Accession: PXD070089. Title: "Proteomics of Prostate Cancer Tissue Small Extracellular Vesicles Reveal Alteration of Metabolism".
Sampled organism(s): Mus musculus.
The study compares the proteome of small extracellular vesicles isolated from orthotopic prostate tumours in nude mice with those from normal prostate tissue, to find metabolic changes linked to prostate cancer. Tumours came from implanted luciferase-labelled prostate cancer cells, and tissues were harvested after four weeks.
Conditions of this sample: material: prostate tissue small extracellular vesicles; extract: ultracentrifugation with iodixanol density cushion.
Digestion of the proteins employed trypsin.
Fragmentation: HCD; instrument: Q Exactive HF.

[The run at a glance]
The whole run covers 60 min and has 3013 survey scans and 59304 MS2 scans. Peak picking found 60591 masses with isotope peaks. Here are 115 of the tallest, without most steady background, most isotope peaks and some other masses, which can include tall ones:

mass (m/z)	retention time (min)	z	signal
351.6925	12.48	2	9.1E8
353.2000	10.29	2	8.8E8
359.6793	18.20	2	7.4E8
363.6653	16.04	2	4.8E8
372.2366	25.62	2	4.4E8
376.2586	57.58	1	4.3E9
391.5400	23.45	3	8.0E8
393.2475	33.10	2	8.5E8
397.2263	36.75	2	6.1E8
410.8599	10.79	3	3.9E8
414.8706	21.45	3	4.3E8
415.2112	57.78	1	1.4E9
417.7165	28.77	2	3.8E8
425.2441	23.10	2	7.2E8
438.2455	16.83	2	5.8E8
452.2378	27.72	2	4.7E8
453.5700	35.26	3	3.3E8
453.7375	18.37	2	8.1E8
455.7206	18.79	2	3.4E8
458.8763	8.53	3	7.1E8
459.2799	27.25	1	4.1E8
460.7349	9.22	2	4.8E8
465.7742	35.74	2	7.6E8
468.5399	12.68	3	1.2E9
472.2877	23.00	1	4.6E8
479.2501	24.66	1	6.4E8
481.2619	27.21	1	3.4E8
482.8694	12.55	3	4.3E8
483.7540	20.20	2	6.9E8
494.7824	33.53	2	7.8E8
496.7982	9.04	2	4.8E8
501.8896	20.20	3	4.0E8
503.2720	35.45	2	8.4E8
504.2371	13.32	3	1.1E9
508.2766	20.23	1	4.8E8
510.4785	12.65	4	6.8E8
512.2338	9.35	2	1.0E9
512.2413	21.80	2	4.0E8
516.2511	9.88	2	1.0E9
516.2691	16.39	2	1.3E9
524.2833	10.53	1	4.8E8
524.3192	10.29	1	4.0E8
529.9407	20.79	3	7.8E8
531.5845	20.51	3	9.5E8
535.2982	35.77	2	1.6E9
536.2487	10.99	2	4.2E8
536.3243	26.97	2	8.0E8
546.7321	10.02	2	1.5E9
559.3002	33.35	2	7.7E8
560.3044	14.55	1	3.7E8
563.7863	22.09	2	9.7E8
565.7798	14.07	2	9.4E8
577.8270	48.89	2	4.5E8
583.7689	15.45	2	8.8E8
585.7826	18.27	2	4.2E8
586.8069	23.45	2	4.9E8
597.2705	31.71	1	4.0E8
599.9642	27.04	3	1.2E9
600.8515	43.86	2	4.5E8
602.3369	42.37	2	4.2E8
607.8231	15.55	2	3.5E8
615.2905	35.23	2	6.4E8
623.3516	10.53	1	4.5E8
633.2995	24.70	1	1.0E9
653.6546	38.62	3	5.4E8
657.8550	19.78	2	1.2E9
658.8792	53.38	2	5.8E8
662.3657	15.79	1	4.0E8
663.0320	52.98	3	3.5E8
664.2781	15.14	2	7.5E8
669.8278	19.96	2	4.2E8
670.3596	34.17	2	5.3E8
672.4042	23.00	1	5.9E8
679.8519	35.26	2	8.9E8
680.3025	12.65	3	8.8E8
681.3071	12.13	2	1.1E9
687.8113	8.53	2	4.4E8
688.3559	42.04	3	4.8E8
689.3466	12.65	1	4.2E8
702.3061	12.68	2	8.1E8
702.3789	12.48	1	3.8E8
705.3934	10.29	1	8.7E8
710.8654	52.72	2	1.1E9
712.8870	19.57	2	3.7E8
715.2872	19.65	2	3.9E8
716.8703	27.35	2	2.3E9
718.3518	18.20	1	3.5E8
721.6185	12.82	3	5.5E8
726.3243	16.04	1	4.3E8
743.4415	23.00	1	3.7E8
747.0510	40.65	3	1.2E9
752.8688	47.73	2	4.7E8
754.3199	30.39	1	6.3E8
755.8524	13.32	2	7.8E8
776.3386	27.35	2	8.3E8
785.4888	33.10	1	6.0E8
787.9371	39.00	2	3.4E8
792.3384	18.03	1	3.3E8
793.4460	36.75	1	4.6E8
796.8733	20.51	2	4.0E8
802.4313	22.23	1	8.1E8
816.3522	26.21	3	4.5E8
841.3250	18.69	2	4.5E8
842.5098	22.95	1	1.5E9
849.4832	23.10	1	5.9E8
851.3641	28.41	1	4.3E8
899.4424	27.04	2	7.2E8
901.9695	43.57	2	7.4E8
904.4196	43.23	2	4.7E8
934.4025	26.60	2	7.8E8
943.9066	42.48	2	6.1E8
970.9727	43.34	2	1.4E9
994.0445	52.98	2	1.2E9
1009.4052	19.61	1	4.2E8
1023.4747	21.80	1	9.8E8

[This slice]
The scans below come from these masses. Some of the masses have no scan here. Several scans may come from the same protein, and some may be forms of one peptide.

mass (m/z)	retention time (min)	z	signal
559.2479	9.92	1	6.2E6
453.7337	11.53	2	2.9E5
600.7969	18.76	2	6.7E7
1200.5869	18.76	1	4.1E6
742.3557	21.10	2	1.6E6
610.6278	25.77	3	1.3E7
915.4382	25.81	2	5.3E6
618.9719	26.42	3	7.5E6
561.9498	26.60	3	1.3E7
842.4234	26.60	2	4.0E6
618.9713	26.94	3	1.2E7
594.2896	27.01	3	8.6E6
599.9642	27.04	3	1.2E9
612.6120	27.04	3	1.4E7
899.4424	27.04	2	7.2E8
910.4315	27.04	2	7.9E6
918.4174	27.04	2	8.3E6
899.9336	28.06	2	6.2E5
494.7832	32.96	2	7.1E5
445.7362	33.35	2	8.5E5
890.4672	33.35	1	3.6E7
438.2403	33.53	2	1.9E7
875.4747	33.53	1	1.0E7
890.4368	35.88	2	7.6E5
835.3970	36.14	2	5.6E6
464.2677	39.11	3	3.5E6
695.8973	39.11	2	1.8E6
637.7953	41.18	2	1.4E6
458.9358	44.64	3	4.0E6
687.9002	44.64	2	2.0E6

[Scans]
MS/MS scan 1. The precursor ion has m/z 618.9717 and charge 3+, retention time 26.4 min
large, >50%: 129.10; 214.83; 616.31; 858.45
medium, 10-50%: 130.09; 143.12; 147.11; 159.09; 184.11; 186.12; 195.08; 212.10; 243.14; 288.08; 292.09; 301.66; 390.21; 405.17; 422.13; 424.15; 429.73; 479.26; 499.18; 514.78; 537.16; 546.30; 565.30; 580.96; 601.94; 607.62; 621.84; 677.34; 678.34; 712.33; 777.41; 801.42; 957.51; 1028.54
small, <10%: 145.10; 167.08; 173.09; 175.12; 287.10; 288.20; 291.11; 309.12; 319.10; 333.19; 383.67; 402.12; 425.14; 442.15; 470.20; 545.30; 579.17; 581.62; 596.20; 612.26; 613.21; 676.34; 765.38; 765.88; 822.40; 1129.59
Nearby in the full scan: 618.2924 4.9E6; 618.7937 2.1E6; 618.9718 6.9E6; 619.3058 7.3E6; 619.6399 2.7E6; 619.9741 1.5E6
Fragment ions: 147.11 y1; 333.19 y2; 390.21 y3; 616.31 y5; 801.42 y7; 858.45 y8; 429.73 y8^2+; 957.51 y9; 479.26 y9^2+; 1028.54 y10; 514.78 y10^2+; 1129.59 y11; 565.30 y11^2+; 621.84 y12^2+; 765.38 y14^2+; 822.40 y15^2+; 580.96 y16^3+; 212.10 b2; 613.21 b5; 129.10 y1-H2O; 130.09 y1-NH3; 195.08 b2-NH3; 309.12 b3-NH3; 424.15 b4-NH3; 596.20 b5-NH3; 184.11 a2; 145.10 internal-TA-CO; 173.09 internal-TA; 186.12 internal-GK; 243.14 internal-GGK; 288.08 internal-DD(+57.02); 402.12 internal-NDD(+57.02); 470.20 internal-PEGW; 499.18 internal-PNDD(+57.02); 612.26 internal-PNDD(+57.02)L; 159.09 imm(W); 765.88 y14^2+ 13C
Possible peptides:
  NPNDD(+57.02)LTAVGGKPEGWK	0.60
  NPND(+57.02)DLTAVGGKPEGWK	0.15
Too few site-determining ions to place the modification firmly.
Protein: Mucin-2 (Fcgbpl1, E9PVG8), if the peptide is right

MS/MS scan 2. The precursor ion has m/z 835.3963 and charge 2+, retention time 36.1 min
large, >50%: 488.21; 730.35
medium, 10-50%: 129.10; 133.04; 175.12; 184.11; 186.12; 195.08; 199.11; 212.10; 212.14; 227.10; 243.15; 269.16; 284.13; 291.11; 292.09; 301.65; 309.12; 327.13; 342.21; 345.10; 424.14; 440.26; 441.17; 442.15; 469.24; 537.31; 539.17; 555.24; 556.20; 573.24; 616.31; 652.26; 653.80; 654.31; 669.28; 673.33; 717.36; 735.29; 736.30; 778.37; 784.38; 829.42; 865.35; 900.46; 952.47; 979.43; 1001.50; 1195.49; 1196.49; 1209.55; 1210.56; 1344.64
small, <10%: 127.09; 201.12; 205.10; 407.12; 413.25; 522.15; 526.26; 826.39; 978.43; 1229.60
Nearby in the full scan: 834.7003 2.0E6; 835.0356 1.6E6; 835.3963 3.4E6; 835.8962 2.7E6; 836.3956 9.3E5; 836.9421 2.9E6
Fragment ions: 205.10 y1; 488.21 y4; 616.31 y5; 673.33 y6; 730.35 y7; 829.42 y8; 900.46 y9; 1001.50 y10; 1344.64 y13; 778.37 y15^2+; 212.10 b2; 441.17 b4; 556.20 b5; 669.28 b6; 195.08 b2-NH3; 309.12 b3-NH3; 424.14 b4-NH3; 539.17 b5-NH3; 652.26 b6-NH3; 184.11 a2; 826.39 p-H2O^2+; 186.12 internal-GK; 199.11 internal-PE-CO; 227.10 internal-PE; 243.15 internal-GGK; 284.13 internal-PEG; 342.21 internal-VGGK; 345.10 internal-NDD; 442.15 internal-PNDD; 555.24 internal-PNDDL
Possible peptides:
  NPNDDLTAVGGKPEGW	0.99
Protein: Mucin-2 (Fcgbpl1, E9PVG8)

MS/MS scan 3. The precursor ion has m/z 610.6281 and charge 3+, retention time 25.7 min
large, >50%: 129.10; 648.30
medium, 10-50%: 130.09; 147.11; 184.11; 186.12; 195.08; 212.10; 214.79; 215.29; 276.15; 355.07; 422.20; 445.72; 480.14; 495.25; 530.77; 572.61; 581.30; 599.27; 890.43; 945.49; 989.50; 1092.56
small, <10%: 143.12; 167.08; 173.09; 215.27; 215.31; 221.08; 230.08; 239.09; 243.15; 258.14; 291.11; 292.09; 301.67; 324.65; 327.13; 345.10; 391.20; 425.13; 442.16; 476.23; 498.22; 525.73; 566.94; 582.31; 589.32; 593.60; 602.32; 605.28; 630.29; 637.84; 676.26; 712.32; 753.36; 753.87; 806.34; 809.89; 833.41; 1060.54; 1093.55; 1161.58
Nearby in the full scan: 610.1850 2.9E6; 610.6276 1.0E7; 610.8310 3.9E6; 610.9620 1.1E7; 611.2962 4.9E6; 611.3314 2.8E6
Relative to scan 2, the neutral mass is about 160.08 Da heavier. Shared peaks include scan 2's b2. Shifted by that mass: that scan's y4 to 648.30 (y5 here), y6 to 833.41 (y7 here), y7 to 890.43 (y8 here), y8 to 989.50 (y9 here), y9 to 1060.54 (y10 here).
Fragment ions: 147.11 y1; 422.20 y3; 648.30 y5; 324.65 y5^2+; 833.41 y7; 890.43 y8; 445.72 y8^2+; 989.50 y9; 495.25 y9^2+; 1060.54 y10; 530.77 y10^2+; 1161.58 y11; 581.30 y11^2+; 637.84 y12^2+; 809.89 y15^2+; 572.61 y16^3+; 212.10 b2; 129.10 y1-H2O; 130.09 y1-NH3; 630.29 y5-H2O; 195.08 b2-NH3; 184.11 a2; 173.09 internal-TA; 186.12 internal-GK; 230.08 internal-ND; 243.15 internal-GGK; 327.13 internal-PND; 345.10 internal-NDD; 442.16 internal-PNDD
Possible peptides:
  NPNDDLTAVGGKPEGW(+31.99)K	0.85
Protein: Mucin-2 (Fcgbpl1, E9PVG8)

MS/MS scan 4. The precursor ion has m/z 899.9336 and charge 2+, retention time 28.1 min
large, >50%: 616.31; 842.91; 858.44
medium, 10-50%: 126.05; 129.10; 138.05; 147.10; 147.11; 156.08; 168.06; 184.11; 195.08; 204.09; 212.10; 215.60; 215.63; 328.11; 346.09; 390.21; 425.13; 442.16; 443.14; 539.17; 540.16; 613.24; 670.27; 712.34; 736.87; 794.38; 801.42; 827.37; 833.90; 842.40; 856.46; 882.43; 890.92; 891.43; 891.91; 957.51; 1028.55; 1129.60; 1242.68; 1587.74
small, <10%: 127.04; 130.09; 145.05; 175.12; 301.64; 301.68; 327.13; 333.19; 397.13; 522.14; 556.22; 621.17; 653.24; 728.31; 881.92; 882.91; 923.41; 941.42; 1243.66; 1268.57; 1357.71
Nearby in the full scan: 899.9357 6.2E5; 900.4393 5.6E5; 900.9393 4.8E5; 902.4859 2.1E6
Relative to scan 3, the neutral mass is about 31.01 Da lighter. Shared peaks include scan 3's b2 and y1. Moved by the same mass, divided by the ion's charge: that scan's y15^2+ to 794.38.
Fragment ions: 147.11 y1; 333.19 y2; 390.21 y3; 616.31 y5; 801.42 y7; 858.44 y8; 957.51 y9; 1028.55 y10; 1129.60 y11; 1242.68 y12; 1357.71 y13; 736.87 y14^2+; 794.38 y15^2+; 842.91 y16^2+; 212.10 b2; 327.13 b3; 442.16 b4; 670.27 b6; 941.42 b9; 129.10 y1-H2O; 130.09 y1-NH3; 833.90 y16-H2O^2+; 195.08 b2-NH3; 425.13 b4-NH3; 539.17 b5-H2O; 540.16 b5-NH3; 653.24 b6-NH3; 923.41 b9-H2O; 184.11 a2; 890.92 p-H2O^2+; 891.43 p-NH3^2+; 328.11 internal-PN(+0.98)D; 346.09 internal-N(+0.98)DD; 443.14 internal-PN(+0.98)DD
Possible peptides:
  NPN(+0.98)DDLTAVGGKPEGWK	0.99
Protein: Mucin-2 (Fcgbpl1, E9PVG8)

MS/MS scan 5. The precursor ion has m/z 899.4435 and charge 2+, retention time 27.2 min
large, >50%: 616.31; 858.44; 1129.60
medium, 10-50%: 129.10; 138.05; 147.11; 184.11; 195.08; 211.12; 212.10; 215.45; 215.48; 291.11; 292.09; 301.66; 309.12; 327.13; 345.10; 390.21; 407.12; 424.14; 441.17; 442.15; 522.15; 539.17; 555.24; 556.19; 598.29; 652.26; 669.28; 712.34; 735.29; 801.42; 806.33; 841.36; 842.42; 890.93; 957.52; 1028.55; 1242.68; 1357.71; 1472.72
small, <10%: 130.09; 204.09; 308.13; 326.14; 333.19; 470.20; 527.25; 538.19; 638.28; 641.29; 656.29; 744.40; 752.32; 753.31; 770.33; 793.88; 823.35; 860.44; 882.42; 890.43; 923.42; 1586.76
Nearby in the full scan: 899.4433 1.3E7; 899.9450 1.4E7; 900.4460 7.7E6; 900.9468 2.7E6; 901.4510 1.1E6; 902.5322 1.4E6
Compared with scan 4, this peptide measures about 0.98 Da lighter. The peaks in common include scan 4's y5, y7, y8, y9, y10, y11, y12 and y13. Moved by the same mass, divided by the ion's charge: that scan's b3 to 326.14, b4 to 441.17, b6 to 669.28, y15^2+ to 793.88, y16^2+ to 842.42.
Fragment ions: 147.11 y1; 333.19 y2; 390.21 y3; 616.31 y5; 744.40 y6; 801.42 y7; 858.44 y8; 957.52 y9; 1028.55 y10; 1129.60 y11; 1242.68 y12; 1357.71 y13; 1472.72 y14; 1586.76 y15; 793.88 y15^2+; 842.42 y16^2+; 212.10 b2; 326.14 b3; 441.17 b4; 556.19 b5; 669.28 b6; 770.33 b7; 841.36 b8; 129.10 y1-H2O; 130.09 y1-NH3; 598.29 y5-H2O; 195.08 b2-NH3; 308.13 b3-H2O; 309.12 b3-NH3; 424.14 b4-NH3; 538.19 b5-H2O; 539.17 b5-NH3; 652.26 b6-NH3; 752.32 b7-H2O; 823.35 b8-H2O; 923.42 b9-NH3; 184.11 a2; 641.29 a6; 890.43 p-H2O^2+; 890.93 p-NH3^2+; 327.13 internal-PND; 345.10 internal-NDD; 442.15 internal-PNDD; 470.20 internal-PEGW; 555.24 internal-PNDDL; 656.29 internal-PNDDLT
Possible peptides:
  NPNDDLTAVGGKPEGWK	0.99
Protein: Mucin-2 (Fcgbpl1, E9PVG8)

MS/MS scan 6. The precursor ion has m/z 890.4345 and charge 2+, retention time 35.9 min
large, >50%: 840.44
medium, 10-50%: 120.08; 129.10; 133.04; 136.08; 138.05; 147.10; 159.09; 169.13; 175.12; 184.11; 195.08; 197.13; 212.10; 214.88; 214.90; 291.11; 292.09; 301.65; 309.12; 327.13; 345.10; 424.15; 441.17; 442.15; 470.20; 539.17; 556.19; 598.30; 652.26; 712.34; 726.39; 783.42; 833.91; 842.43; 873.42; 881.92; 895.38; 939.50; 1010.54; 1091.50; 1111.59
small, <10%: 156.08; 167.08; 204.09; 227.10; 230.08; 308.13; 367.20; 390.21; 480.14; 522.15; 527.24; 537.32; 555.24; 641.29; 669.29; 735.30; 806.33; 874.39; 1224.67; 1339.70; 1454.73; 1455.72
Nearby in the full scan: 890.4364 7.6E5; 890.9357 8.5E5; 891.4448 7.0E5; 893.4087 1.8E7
Relative to scan 5, this peptide measures about 18.02 Da lighter. The peaks in common include scan 5's b2, b4, b5, b6 and y3. Shifted by that mass: scan 5's y5 to 598.30, y6 to 726.39, y7 to 783.42, y8 to 840.44, y9 to 939.50.
Fragment ions: 390.21 y3; 598.30 y5; 726.39 y6; 783.42 y7; 840.44 y8; 939.50 y9; 1010.54 y10; 1111.59 y11; 1224.67 y12; 1339.70 y13; 1454.73 y14; 212.10 b2; 441.17 b4; 556.19 b5; 669.29 b6; 129.10 y1-H2O; 195.08 b2-NH3; 308.13 b3-H2O; 309.12 b3-NH3; 424.15 b4-NH3; 539.17 b5-NH3; 652.26 b6-NH3; 184.11 a2; 641.29 a6; 881.92 p-NH3^2+; 230.08 internal-ND; 327.13 internal-PND; 345.10 internal-NDD; 442.15 internal-PNDD; 555.24 internal-PNDDL; 159.09 imm(W); 1455.72 y14 13C
Possible peptides:
  NPNDDLTAVGGKPE(-18.01)GWK	0.85
Protein: Mucin-2 (Fcgbpl1, E9PVG8)

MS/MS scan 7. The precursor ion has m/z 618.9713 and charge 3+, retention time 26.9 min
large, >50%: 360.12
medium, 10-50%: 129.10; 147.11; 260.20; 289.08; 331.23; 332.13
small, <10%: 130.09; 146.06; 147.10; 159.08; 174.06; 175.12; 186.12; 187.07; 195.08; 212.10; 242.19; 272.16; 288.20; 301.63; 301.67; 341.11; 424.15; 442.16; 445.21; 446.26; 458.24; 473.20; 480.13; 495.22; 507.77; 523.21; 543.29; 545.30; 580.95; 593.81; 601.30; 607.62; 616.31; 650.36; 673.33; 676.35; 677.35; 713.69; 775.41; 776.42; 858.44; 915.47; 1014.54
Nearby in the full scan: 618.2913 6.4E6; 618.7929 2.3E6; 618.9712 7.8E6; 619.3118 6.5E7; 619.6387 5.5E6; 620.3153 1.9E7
Compared with scan 5, the neutral mass is about 57.02 Da heavier. Recurring here: scan 5's b2 and y1. Moved by the same mass: scan 5's y5 to 673.33, y7 to 858.44, y8 to 915.47, y9 to 1014.54.
Fragment ions: 147.11 y1; 673.33 y5; 858.44 y7; 915.47 y8; 458.24 y8^2+; 1014.54 y9; 507.77 y9^2+; 543.29 y10^2+; 593.81 y11^2+; 650.36 y12^2+; 580.95 y16^3+; 212.10 b2; 129.10 y1-H2O; 130.09 y1-NH3; 195.08 b2-NH3; 424.15 b4-NH3
Possible peptides:
  NPNDDLTAVGGKPE(+57.02)GWK	0.65
Protein: Mucin-2 (Fcgbpl1, E9PVG8), if the peptide is right

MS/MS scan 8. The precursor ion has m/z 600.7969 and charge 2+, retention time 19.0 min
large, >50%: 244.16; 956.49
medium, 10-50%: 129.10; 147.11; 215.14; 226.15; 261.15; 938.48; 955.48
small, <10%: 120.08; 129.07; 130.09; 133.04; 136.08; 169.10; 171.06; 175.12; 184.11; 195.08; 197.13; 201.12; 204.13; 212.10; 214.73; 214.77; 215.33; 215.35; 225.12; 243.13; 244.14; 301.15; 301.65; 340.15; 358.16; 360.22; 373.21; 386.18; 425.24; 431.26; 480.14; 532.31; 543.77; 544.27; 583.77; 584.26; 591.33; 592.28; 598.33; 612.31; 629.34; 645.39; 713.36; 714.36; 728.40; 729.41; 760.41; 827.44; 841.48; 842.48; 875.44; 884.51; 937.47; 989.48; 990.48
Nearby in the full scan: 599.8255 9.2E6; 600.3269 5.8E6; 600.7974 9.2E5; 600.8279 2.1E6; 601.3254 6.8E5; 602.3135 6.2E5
Against scan 2, the neutral mass is about 469.20 Da lighter. The peaks in common include scan 2's b2. Shifted by that mass: that scan's y5 to 147.11 (y1 here), y6 to 204.13 (y2 here), y7 to 261.15 (y3 here), y8 to 360.22 (y4 here), y9 to 431.26 (y5 here).
Fragment ions: 147.11 y1; 204.13 y2; 261.15 y3; 360.22 y4; 431.26 y5; 532.31 y6; 645.39 y7; 760.41 y8; 875.44 y9; 989.48 y10; 543.77 y11^2+; 212.10 b2; 129.10 y1-H2O; 130.09 y1-NH3; 195.08 b2-NH3; 184.11 a2; 592.28 p-NH3^2+; 990.48 y10 13C
Possible peptides:
  NPNDDLTAVGGK	0.99
Protein: Mucin-2 (Fcgbpl1, E9PVG8)

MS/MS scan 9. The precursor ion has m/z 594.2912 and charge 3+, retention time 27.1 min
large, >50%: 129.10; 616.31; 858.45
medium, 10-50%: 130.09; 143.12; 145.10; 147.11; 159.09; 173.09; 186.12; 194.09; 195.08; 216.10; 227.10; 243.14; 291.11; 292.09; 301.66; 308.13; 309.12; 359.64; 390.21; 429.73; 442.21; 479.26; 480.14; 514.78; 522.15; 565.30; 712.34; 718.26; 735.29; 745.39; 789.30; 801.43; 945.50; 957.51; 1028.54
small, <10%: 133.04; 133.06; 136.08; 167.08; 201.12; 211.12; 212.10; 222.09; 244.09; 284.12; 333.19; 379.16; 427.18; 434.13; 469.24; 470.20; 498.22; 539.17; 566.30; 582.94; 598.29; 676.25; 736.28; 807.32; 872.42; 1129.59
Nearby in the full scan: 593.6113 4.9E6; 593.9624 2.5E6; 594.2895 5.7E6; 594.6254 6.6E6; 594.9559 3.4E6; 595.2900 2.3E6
Compared with scan 5, the neutral mass is about 17.02 Da lighter. Recurring here: scan 5's y2, y3, y5, y7, y8, y9, y10 and y11. Shifted by that mass: that scan's b3 to 309.12, b5 to 539.17.
Fragment ions: 147.11 y1; 333.19 y2; 390.21 y3; 616.31 y5; 801.43 y7; 858.45 y8; 429.73 y8^2+; 957.51 y9; 479.26 y9^2+; 1028.54 y10; 514.78 y10^2+; 1129.59 y11; 565.30 y11^2+; 212.10 b2; 309.12 b3; 539.17 b5; 129.10 y1-H2O; 130.09 y1-NH3; 598.29 y5-H2O; 194.09 b2-H2O; 195.08 b2-NH3; 291.11 b3-H2O; 292.09 b3-NH3; 522.15 b5-NH3; 735.29 b7-H2O; 736.28 b7-NH3; 807.32 b8-NH3; 145.10 internal-TA-CO; 173.09 internal-TA; 186.12 internal-GK; 227.10 internal-PE; 243.14 internal-GGK; 284.12 internal-PEG; 470.20 internal-PEGW; 159.09 imm(W)
Possible peptides:
  NPN(-17.03)DDLTAVGGKPEGWK	0.55
  N(-17.03)PNDDLTAVGGKPEGWK	0.20
Too few site-determining ions to place the modification firmly.
Protein: Mucin-2 (Fcgbpl1, E9PVG8), if the peptide is right

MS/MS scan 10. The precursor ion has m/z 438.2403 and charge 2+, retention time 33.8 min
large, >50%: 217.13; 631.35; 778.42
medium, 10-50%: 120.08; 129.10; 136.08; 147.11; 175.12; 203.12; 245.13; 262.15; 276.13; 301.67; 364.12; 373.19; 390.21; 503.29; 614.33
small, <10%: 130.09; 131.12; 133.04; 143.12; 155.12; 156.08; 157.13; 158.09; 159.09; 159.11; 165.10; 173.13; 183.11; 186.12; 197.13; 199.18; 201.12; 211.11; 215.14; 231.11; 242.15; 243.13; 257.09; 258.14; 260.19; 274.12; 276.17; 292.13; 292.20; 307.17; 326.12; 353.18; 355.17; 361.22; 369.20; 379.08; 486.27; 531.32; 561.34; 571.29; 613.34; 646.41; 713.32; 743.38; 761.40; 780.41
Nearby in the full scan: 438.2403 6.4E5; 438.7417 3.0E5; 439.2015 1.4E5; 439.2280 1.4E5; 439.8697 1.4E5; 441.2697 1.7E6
Fragment ions: 175.12 y1; 262.15 y2; 390.21 y3; 503.29 y4; 631.35 y5; 778.42 y6; 245.13 b2; 373.19 b3; 486.27 b4; 614.33 b5; 158.09 y1-NH3; 613.34 y5-H2O; 307.17 y5-H2O^2+; 761.40 y6-NH3; 355.17 b3-H2O; 217.13 a2; 242.15 internal-QL; 276.13 internal-FQ; 120.08 imm(F)
Possible peptides:
  PFQLQSR	0.99
Protein: Mucin-2 (Fcgbpl1, E9PVG8)

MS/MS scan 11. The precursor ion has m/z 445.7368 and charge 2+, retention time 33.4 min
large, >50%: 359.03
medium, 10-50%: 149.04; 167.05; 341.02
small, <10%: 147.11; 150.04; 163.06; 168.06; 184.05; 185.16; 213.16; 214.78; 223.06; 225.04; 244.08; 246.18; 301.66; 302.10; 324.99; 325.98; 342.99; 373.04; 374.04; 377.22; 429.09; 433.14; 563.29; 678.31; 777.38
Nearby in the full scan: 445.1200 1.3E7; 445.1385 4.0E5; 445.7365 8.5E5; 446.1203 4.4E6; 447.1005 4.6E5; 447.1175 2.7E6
Fragment ions: 147.11 y1; 246.18 y2; 377.22 y3; 563.29 y5; 678.31 y6; 777.38 y7; 213.16 b2; 185.16 a2
Possible peptides:
  LVDGEMVK	0.90
Protein: Mucin-2 (Fcgbpl1, E9PVG8)

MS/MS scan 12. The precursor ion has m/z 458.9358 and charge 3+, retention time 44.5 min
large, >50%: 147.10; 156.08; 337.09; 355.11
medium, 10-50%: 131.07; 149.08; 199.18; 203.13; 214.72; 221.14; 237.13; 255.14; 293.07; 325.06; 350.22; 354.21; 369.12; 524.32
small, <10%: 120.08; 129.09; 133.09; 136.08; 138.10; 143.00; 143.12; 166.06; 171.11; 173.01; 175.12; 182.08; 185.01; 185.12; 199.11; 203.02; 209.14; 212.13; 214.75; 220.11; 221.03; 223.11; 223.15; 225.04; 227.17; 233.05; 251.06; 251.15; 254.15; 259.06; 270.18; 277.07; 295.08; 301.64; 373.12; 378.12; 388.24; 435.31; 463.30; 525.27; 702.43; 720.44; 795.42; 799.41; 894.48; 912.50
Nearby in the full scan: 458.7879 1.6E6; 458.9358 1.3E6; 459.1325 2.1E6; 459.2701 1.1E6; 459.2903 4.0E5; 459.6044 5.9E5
Fragment ions: 156.08 y1; 255.14 y2; 354.21 y3; 524.32 y5; 799.41 y8; 912.50 y9; 227.17 b2; 463.30 b4; 720.44 b7; 237.13 y2-H2O; 894.48 y9-H2O; 702.43 b7-H2O; 199.18 a2; 435.31 a4; 270.18 internal-GLV; 350.22 internal-LVH
Possible peptides:
  LLVHLSGMGLVVH	0.99
Protein: Mucin-2 (Fcgbpl1, E9PVG8)

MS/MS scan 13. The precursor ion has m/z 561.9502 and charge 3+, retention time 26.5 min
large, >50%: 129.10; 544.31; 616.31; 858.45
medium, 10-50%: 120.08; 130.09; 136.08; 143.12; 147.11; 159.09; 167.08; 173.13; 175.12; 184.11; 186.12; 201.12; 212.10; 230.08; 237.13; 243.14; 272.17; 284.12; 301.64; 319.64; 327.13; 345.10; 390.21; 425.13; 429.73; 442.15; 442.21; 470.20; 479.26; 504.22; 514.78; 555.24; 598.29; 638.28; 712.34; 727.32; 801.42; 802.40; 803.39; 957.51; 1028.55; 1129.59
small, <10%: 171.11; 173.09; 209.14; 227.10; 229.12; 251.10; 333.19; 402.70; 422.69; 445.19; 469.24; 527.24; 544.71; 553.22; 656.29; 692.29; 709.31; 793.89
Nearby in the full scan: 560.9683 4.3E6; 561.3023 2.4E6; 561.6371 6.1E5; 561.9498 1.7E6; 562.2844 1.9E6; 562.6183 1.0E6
Against scan 5, the neutral mass is about 114.04 Da lighter. Shared peaks include that scan's y3, y5, y7, y8, y9, y10, y11 and y15^2+. Shifted by that mass: that scan's b3 to 212.10 (b2 here), b4 to 327.13 (b3 here), b5 to 442.15 (b4 here), b6 to 555.24 (b5 here), b7 to 656.29 (b6 here).
Fragment ions: 147.11 y1; 333.19 y2; 390.21 y3; 616.31 y5; 801.42 y7; 858.45 y8; 429.73 y8^2+; 957.51 y9; 479.26 y9^2+; 1028.55 y10; 514.78 y10^2+; 1129.59 y11; 793.89 y15^2+; 212.10 b2; 327.13 b3; 442.15 b4; 555.24 b5; 656.29 b6; 727.32 b7; 129.10 y1-H2O; 130.09 y1-NH3; 598.29 y5-H2O; 425.13 b4-NH3; 638.28 b6-H2O; 709.31 b7-H2O; 184.11 a2; 527.24 a5; 143.12 internal-AV-CO; 171.11 internal-AV; 173.09 internal-TA; 186.12 internal-GK; 201.12 internal-DL-CO; 227.10 internal-PE; 229.12 internal-DL; 230.08 internal-ND; 243.14 internal-GGK; 284.12 internal-PEG; 345.10 internal-NDD; 445.19 internal-DDLT; 159.09 imm(W)
Possible peptides:
  PNDDLTAVGGKPEGWK	0.99
Protein: Mucin-2 (Fcgbpl1, E9PVG8)

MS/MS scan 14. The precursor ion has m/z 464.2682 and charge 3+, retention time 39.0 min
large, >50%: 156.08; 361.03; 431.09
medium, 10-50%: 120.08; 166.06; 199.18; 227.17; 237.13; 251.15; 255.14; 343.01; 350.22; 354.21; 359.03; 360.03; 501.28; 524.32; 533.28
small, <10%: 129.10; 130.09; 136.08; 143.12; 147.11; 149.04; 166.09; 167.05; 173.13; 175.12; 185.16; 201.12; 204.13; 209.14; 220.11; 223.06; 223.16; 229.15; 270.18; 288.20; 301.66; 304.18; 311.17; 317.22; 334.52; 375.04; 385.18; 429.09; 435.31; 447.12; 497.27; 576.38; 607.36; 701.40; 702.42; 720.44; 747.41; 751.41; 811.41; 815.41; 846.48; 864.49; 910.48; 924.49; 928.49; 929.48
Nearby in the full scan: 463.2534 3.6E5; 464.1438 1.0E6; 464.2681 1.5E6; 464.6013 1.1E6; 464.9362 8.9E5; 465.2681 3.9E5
Compared with scan 12, the neutral mass is about 16.00 Da heavier. Shared peaks include scan 12's b2, b7, y1, y2, y3 and y5. Shifted by that mass: that scan's y8 to 815.41, y9 to 928.49.
Fragment ions: 156.08 y1; 255.14 y2; 354.21 y3; 524.32 y5; 815.41 y8; 928.49 y9; 533.28 y10^2+; 227.17 b2; 576.38 b5; 720.44 b7; 924.49 b9; 237.13 y2-H2O; 607.36 y6-CH4SO; 864.49 y9-CH4SO; 910.48 y9-H2O; 501.28 y10-CH4SO^2+; 702.42 b7-H2O; 199.18 a2; 270.18 internal-GLV; 350.22 internal-LVH
Possible peptides:
  LLVHLSGM(+15.99)GLVVH	0.99
Protein: Mucin-2 (Fcgbpl1, E9PVG8)

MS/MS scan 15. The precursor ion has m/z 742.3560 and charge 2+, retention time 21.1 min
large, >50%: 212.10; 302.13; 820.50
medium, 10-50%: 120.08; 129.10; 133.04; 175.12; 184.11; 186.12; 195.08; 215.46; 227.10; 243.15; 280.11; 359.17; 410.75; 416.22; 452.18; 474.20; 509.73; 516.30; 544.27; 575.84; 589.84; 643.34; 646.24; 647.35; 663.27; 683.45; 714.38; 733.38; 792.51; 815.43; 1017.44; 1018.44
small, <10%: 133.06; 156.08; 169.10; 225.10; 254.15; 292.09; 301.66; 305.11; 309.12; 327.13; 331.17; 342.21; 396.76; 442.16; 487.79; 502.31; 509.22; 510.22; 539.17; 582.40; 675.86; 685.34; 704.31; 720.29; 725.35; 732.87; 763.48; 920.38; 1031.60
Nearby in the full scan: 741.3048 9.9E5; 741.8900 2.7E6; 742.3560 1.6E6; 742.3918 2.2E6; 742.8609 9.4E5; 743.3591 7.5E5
Compared with scan 2, the neutral mass is about 186.08 Da lighter. The peaks in common include that scan's b2. Shifted by that mass: that scan's y4 to 302.13 (y3 here), y7 to 544.27 (y6 here), y8 to 643.34 (y7 here), y9 to 714.38 (y8 here), y10 to 815.43 (y9 here).
Fragment ions: 302.13 y3; 544.27 y6; 643.34 y7; 714.38 y8; 815.43 y9; 685.34 y14^2+; 212.10 b2; 195.08 b2-NH3; 309.12 b3-NH3; 539.17 b5-NH3; 184.11 a2; 243.15 internal-GGK; 327.13 internal-PND; 342.21 internal-VGGK; 442.16 internal-PNDD
Possible peptides:
  NPNDDLTAVGGKPEG	0.99
Protein: Mucin-2 (Fcgbpl1, E9PVG8)

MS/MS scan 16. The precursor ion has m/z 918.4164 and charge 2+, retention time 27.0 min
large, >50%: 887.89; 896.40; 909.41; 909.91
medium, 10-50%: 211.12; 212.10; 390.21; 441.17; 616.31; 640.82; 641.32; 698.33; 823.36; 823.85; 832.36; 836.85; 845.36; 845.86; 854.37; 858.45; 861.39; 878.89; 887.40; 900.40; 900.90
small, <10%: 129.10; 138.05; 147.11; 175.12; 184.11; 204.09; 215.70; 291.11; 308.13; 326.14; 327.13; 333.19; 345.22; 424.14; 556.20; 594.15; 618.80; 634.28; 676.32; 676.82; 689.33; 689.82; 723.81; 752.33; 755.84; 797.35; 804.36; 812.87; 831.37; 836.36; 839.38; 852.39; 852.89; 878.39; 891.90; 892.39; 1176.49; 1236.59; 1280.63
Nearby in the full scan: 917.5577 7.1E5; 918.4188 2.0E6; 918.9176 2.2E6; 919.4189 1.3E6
Fragment ions: no assignments
Possible peptides: no reliable match

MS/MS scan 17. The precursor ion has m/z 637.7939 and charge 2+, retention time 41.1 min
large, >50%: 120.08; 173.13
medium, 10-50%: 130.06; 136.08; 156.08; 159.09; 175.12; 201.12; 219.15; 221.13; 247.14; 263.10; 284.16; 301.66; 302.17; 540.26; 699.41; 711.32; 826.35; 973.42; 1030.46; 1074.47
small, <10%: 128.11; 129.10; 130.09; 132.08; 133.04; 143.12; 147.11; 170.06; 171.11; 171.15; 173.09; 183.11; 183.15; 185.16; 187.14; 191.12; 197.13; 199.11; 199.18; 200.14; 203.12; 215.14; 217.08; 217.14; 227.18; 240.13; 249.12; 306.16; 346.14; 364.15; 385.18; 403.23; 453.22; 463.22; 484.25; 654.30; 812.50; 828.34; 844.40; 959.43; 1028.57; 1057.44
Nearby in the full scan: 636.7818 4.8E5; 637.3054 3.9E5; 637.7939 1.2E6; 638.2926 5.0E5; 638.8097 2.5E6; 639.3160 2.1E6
Fragment ions: 175.12 y1; 306.16 y2; 453.22 y3; 540.26 y4; 654.30 y5; 711.32 y6; 826.35 y7; 973.42 y8; 1074.47 y9; 201.12 b2; 302.17 b3; 1057.44 y9-NH3; 183.11 b2-H2O; 284.16 b3-H2O; 173.13 a2; 187.14 internal-LT-CO; 197.13 internal-LT-H2O; 215.14 internal-LT; 221.13 internal-TF-CO; 249.12 internal-TF; 346.14 internal-TFD-H2O; 364.15 internal-TFD; 120.08 imm(F)
Possible peptides:
  SLTFDGNSFMR	0.99
Protein: Mucin-2 (Fcgbpl1, E9PVG8)

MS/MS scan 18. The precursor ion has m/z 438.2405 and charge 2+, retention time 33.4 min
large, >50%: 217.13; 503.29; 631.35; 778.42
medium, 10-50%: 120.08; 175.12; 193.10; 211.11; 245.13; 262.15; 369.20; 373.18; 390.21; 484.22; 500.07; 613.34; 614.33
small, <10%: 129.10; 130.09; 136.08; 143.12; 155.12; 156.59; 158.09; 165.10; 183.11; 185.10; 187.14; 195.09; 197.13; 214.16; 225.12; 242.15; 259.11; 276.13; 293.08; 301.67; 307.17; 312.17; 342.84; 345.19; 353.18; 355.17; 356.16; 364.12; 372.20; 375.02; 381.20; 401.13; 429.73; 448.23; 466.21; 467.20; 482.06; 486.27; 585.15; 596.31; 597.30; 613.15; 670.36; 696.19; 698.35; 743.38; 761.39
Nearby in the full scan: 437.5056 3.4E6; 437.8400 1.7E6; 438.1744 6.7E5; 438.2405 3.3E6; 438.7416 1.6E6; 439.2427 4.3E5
The same precursor as scan 10 and at about the same time. Shared peaks include scan 10's b4, b5, y1, y2, y3, y4, y5 and y6.
Fragment ions: 175.12 y1; 262.15 y2; 390.21 y3; 503.29 y4; 631.35 y5; 778.42 y6; 245.13 b2; 373.18 b3; 486.27 b4; 614.33 b5; 158.09 y1-NH3; 372.20 y3-H2O; 613.34 y5-H2O; 307.17 y5-H2O^2+; 761.39 y6-NH3; 381.20 y6-NH3^2+; 355.17 b3-H2O; 356.16 b3-NH3; 596.31 b5-H2O; 597.30 b5-NH3; 217.13 a2; 345.19 a3; 429.73 p-NH3^2+; 214.16 internal-QL-CO; 242.15 internal-QL; 276.13 internal-FQ; 120.08 imm(F)
Possible peptides:
  PFQLQSR	0.99
Protein: Mucin-2 (Fcgbpl1, E9PVG8)

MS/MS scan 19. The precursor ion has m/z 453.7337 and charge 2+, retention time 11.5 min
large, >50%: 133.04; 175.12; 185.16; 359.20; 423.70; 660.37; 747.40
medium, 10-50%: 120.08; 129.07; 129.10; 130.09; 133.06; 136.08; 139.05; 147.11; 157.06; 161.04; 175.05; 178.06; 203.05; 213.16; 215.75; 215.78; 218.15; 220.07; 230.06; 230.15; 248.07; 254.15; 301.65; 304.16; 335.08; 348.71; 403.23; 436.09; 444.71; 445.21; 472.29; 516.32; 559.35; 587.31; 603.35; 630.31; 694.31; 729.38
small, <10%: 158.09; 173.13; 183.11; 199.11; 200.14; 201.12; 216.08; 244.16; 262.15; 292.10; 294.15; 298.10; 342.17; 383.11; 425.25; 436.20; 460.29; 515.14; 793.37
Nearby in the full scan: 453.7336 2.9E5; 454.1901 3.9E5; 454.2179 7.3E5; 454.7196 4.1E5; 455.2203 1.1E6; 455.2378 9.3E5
Compared with scan 11, the neutral mass is about 15.99 Da heavier. Recurring here: scan 11's b2 and y1. Moved by the same mass: that scan's y6 to 694.31, y7 to 793.37.
Fragment ions: 147.11 y1; 694.31 y6; 793.37 y7; 213.16 b2; 129.10 y1-H2O; 130.09 y1-NH3; 630.31 y6-CH4SO; 729.38 y7-CH4SO; 185.16 a2; 445.21 p-NH3^2+
Possible peptides:
  LVDGEM(+15.99)VK	0.50
Protein: Mucin-2 (Fcgbpl1, E9PVG8), if the peptide is right

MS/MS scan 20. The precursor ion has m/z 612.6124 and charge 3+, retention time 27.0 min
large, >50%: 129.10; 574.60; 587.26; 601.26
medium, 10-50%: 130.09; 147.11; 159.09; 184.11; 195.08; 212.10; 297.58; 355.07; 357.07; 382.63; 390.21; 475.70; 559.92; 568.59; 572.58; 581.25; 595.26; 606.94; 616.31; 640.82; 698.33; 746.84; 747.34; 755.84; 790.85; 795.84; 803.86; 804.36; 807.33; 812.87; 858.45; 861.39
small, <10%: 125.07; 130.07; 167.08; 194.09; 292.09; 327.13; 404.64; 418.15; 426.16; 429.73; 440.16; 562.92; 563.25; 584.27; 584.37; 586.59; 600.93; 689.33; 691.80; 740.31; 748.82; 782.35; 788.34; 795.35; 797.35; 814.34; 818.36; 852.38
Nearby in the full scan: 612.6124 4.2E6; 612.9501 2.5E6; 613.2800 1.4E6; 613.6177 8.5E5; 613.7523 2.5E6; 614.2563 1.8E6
Fragment ions: no assignments
Possible peptides: none found

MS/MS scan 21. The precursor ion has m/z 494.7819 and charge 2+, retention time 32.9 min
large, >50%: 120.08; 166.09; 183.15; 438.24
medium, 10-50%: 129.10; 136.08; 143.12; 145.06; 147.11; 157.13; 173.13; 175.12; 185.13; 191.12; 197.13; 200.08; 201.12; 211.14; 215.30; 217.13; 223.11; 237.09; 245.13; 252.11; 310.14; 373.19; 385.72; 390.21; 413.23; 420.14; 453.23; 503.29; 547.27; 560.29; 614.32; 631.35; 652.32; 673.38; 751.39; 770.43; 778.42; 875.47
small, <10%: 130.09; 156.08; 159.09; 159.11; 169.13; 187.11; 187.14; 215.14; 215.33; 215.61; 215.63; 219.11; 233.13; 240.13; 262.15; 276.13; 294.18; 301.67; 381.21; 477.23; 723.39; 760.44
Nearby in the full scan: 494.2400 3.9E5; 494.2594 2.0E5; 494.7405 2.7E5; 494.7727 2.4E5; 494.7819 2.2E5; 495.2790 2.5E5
Relative to scan 18, this peptide measures about 113.08 Da heavier. Shared peaks include that scan's y1, y2, y3, y4, y5 and y6.
Fragment ions: 175.12 y1; 262.15 y2; 390.21 y3; 503.29 y4; 631.35 y5; 778.42 y6; 875.47 y7; 438.24 y7^2+; 211.14 b2; 245.13 y2-NH3; 373.19 y3-NH3; 614.32 y5-NH3; 183.15 a2; 120.08 imm(F)
Possible peptides:
  LPFQLQSR	0.99
Protein: Mucin-2 (Fcgbpl1, E9PVG8)

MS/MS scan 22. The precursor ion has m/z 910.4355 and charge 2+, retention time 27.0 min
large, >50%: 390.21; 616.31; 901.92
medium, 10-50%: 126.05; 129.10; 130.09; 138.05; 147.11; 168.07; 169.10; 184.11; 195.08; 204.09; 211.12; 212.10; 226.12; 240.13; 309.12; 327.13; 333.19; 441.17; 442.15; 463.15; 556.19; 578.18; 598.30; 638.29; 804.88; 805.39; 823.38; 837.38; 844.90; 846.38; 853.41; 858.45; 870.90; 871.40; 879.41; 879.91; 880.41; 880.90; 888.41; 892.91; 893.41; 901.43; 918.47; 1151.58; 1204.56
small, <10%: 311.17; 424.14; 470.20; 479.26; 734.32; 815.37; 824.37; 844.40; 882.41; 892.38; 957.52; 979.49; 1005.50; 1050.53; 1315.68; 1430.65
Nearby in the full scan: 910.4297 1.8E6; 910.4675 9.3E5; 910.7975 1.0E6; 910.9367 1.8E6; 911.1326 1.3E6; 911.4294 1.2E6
Fragment ions: no assignments
Possible peptides: no peptide assigned

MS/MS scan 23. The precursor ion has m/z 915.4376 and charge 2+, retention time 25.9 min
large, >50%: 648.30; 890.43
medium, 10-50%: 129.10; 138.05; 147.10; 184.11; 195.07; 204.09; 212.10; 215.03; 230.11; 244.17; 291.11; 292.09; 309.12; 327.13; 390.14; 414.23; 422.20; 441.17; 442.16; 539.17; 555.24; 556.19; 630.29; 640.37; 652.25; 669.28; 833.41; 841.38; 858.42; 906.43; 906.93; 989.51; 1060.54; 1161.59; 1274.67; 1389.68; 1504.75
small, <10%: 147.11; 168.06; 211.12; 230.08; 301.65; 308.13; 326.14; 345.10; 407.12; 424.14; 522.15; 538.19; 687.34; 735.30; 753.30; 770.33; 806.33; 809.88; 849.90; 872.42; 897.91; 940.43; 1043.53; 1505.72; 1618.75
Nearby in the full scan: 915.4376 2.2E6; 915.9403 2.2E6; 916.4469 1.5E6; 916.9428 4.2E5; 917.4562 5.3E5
The same neutral mass as scan 3, at another charge and at about the same time. Shared peaks include that scan's y3, y5, y7, y8, y9, y10, y11 and y15^2+.
Fragment ions: 147.11 y1; 422.20 y3; 648.30 y5; 833.41 y7; 890.43 y8; 989.51 y9; 1060.54 y10; 1161.59 y11; 1274.67 y12; 1389.68 y13; 1618.75 y15; 809.88 y15^2+; 858.42 y16^2+; 212.10 b2; 326.14 b3; 441.17 b4; 556.19 b5; 669.28 b6; 770.33 b7; 841.38 b8; 940.43 b9; 129.10 y1-H2O; 630.29 y5-H2O; 872.42 y8-H2O; 1043.53 y10-NH3; 849.90 y16-NH3^2+; 195.07 b2-NH3; 308.13 b3-H2O; 309.12 b3-NH3; 424.14 b4-NH3; 538.19 b5-H2O; 539.17 b5-NH3; 652.25 b6-NH3; 753.30 b7-NH3; 184.11 a2; 906.43 p-H2O^2+; 906.93 p-NH3^2+; 230.08 internal-ND; 327.13 internal-PND; 345.10 internal-NDD; 442.16 internal-PNDD
Possible peptides:
  NPNDDLTAVGGKPEGW(+31.99)K	0.90
Protein: Mucin-2 (Fcgbpl1, E9PVG8)

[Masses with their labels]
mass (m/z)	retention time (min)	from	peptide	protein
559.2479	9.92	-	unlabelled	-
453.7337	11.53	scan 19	LVDGEM(+15.99)VK (uncertain)	Fcgbpl1, if the peptide is right
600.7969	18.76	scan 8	NPNDDLTAVGGK	Fcgbpl1
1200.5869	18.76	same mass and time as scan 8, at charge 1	NPNDDLTAVGGK	Fcgbpl1
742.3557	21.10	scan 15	NPNDDLTAVGGKPEG	Fcgbpl1
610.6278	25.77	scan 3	NPNDDLTAVGGKPEGW(+31.99)K	Fcgbpl1
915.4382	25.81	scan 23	NPNDDLTAVGGKPEGW(+31.99)K	Fcgbpl1
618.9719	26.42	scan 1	NPNDD(+57.02)LTAVGGKPEGWK (uncertain)	Fcgbpl1, if the peptide is right
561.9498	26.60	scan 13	PNDDLTAVGGKPEGWK	Fcgbpl1
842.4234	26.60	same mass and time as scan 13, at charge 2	PNDDLTAVGGKPEGWK	Fcgbpl1
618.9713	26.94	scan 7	NPNDDLTAVGGKPE(+57.02)GWK (uncertain)	Fcgbpl1, if the peptide is right
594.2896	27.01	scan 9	NPN(-17.03)DDLTAVGGKPEGWK (uncertain)	Fcgbpl1, if the peptide is right
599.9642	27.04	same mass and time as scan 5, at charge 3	NPNDDLTAVGGKPEGWK	Fcgbpl1
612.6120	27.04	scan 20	unlabelled	-
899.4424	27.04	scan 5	NPNDDLTAVGGKPEGWK	Fcgbpl1
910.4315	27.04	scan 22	unlabelled	-
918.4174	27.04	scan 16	unlabelled	-
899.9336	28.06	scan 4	NPN(+0.98)DDLTAVGGKPEGWK	Fcgbpl1
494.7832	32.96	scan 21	LPFQLQSR	Fcgbpl1
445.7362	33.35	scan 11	LVDGEMVK	Fcgbpl1
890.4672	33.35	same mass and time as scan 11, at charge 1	LVDGEMVK	Fcgbpl1
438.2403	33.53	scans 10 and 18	PFQLQSR	Fcgbpl1
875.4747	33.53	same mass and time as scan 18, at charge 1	PFQLQSR	Fcgbpl1
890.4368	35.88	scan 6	NPNDDLTAVGGKPE(-18.01)GWK	Fcgbpl1
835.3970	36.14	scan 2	NPNDDLTAVGGKPEGW	Fcgbpl1
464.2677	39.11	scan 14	LLVHLSGM(+15.99)GLVVH	Fcgbpl1
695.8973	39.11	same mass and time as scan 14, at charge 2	LLVHLSGM(+15.99)GLVVH	Fcgbpl1
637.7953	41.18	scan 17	SLTFDGNSFMR	Fcgbpl1
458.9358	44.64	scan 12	LLVHLSGMGLVVH	Fcgbpl1
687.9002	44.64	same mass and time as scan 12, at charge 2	LLVHLSGMGLVVH	Fcgbpl1

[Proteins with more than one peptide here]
- Scans 2, 3, 4, 5, 6, 8, 10, 11, 12, 13, 14, 15, 17, 18, 21 and 23: 10 peptides of Mucin-2 (Fcgbpl1, E9PVG8). These scans cover residues 1731-1759, 1765-1775 and 1796-1812 of its 2581 residues. Scans 1, 7, 9 and 19 may belong here too.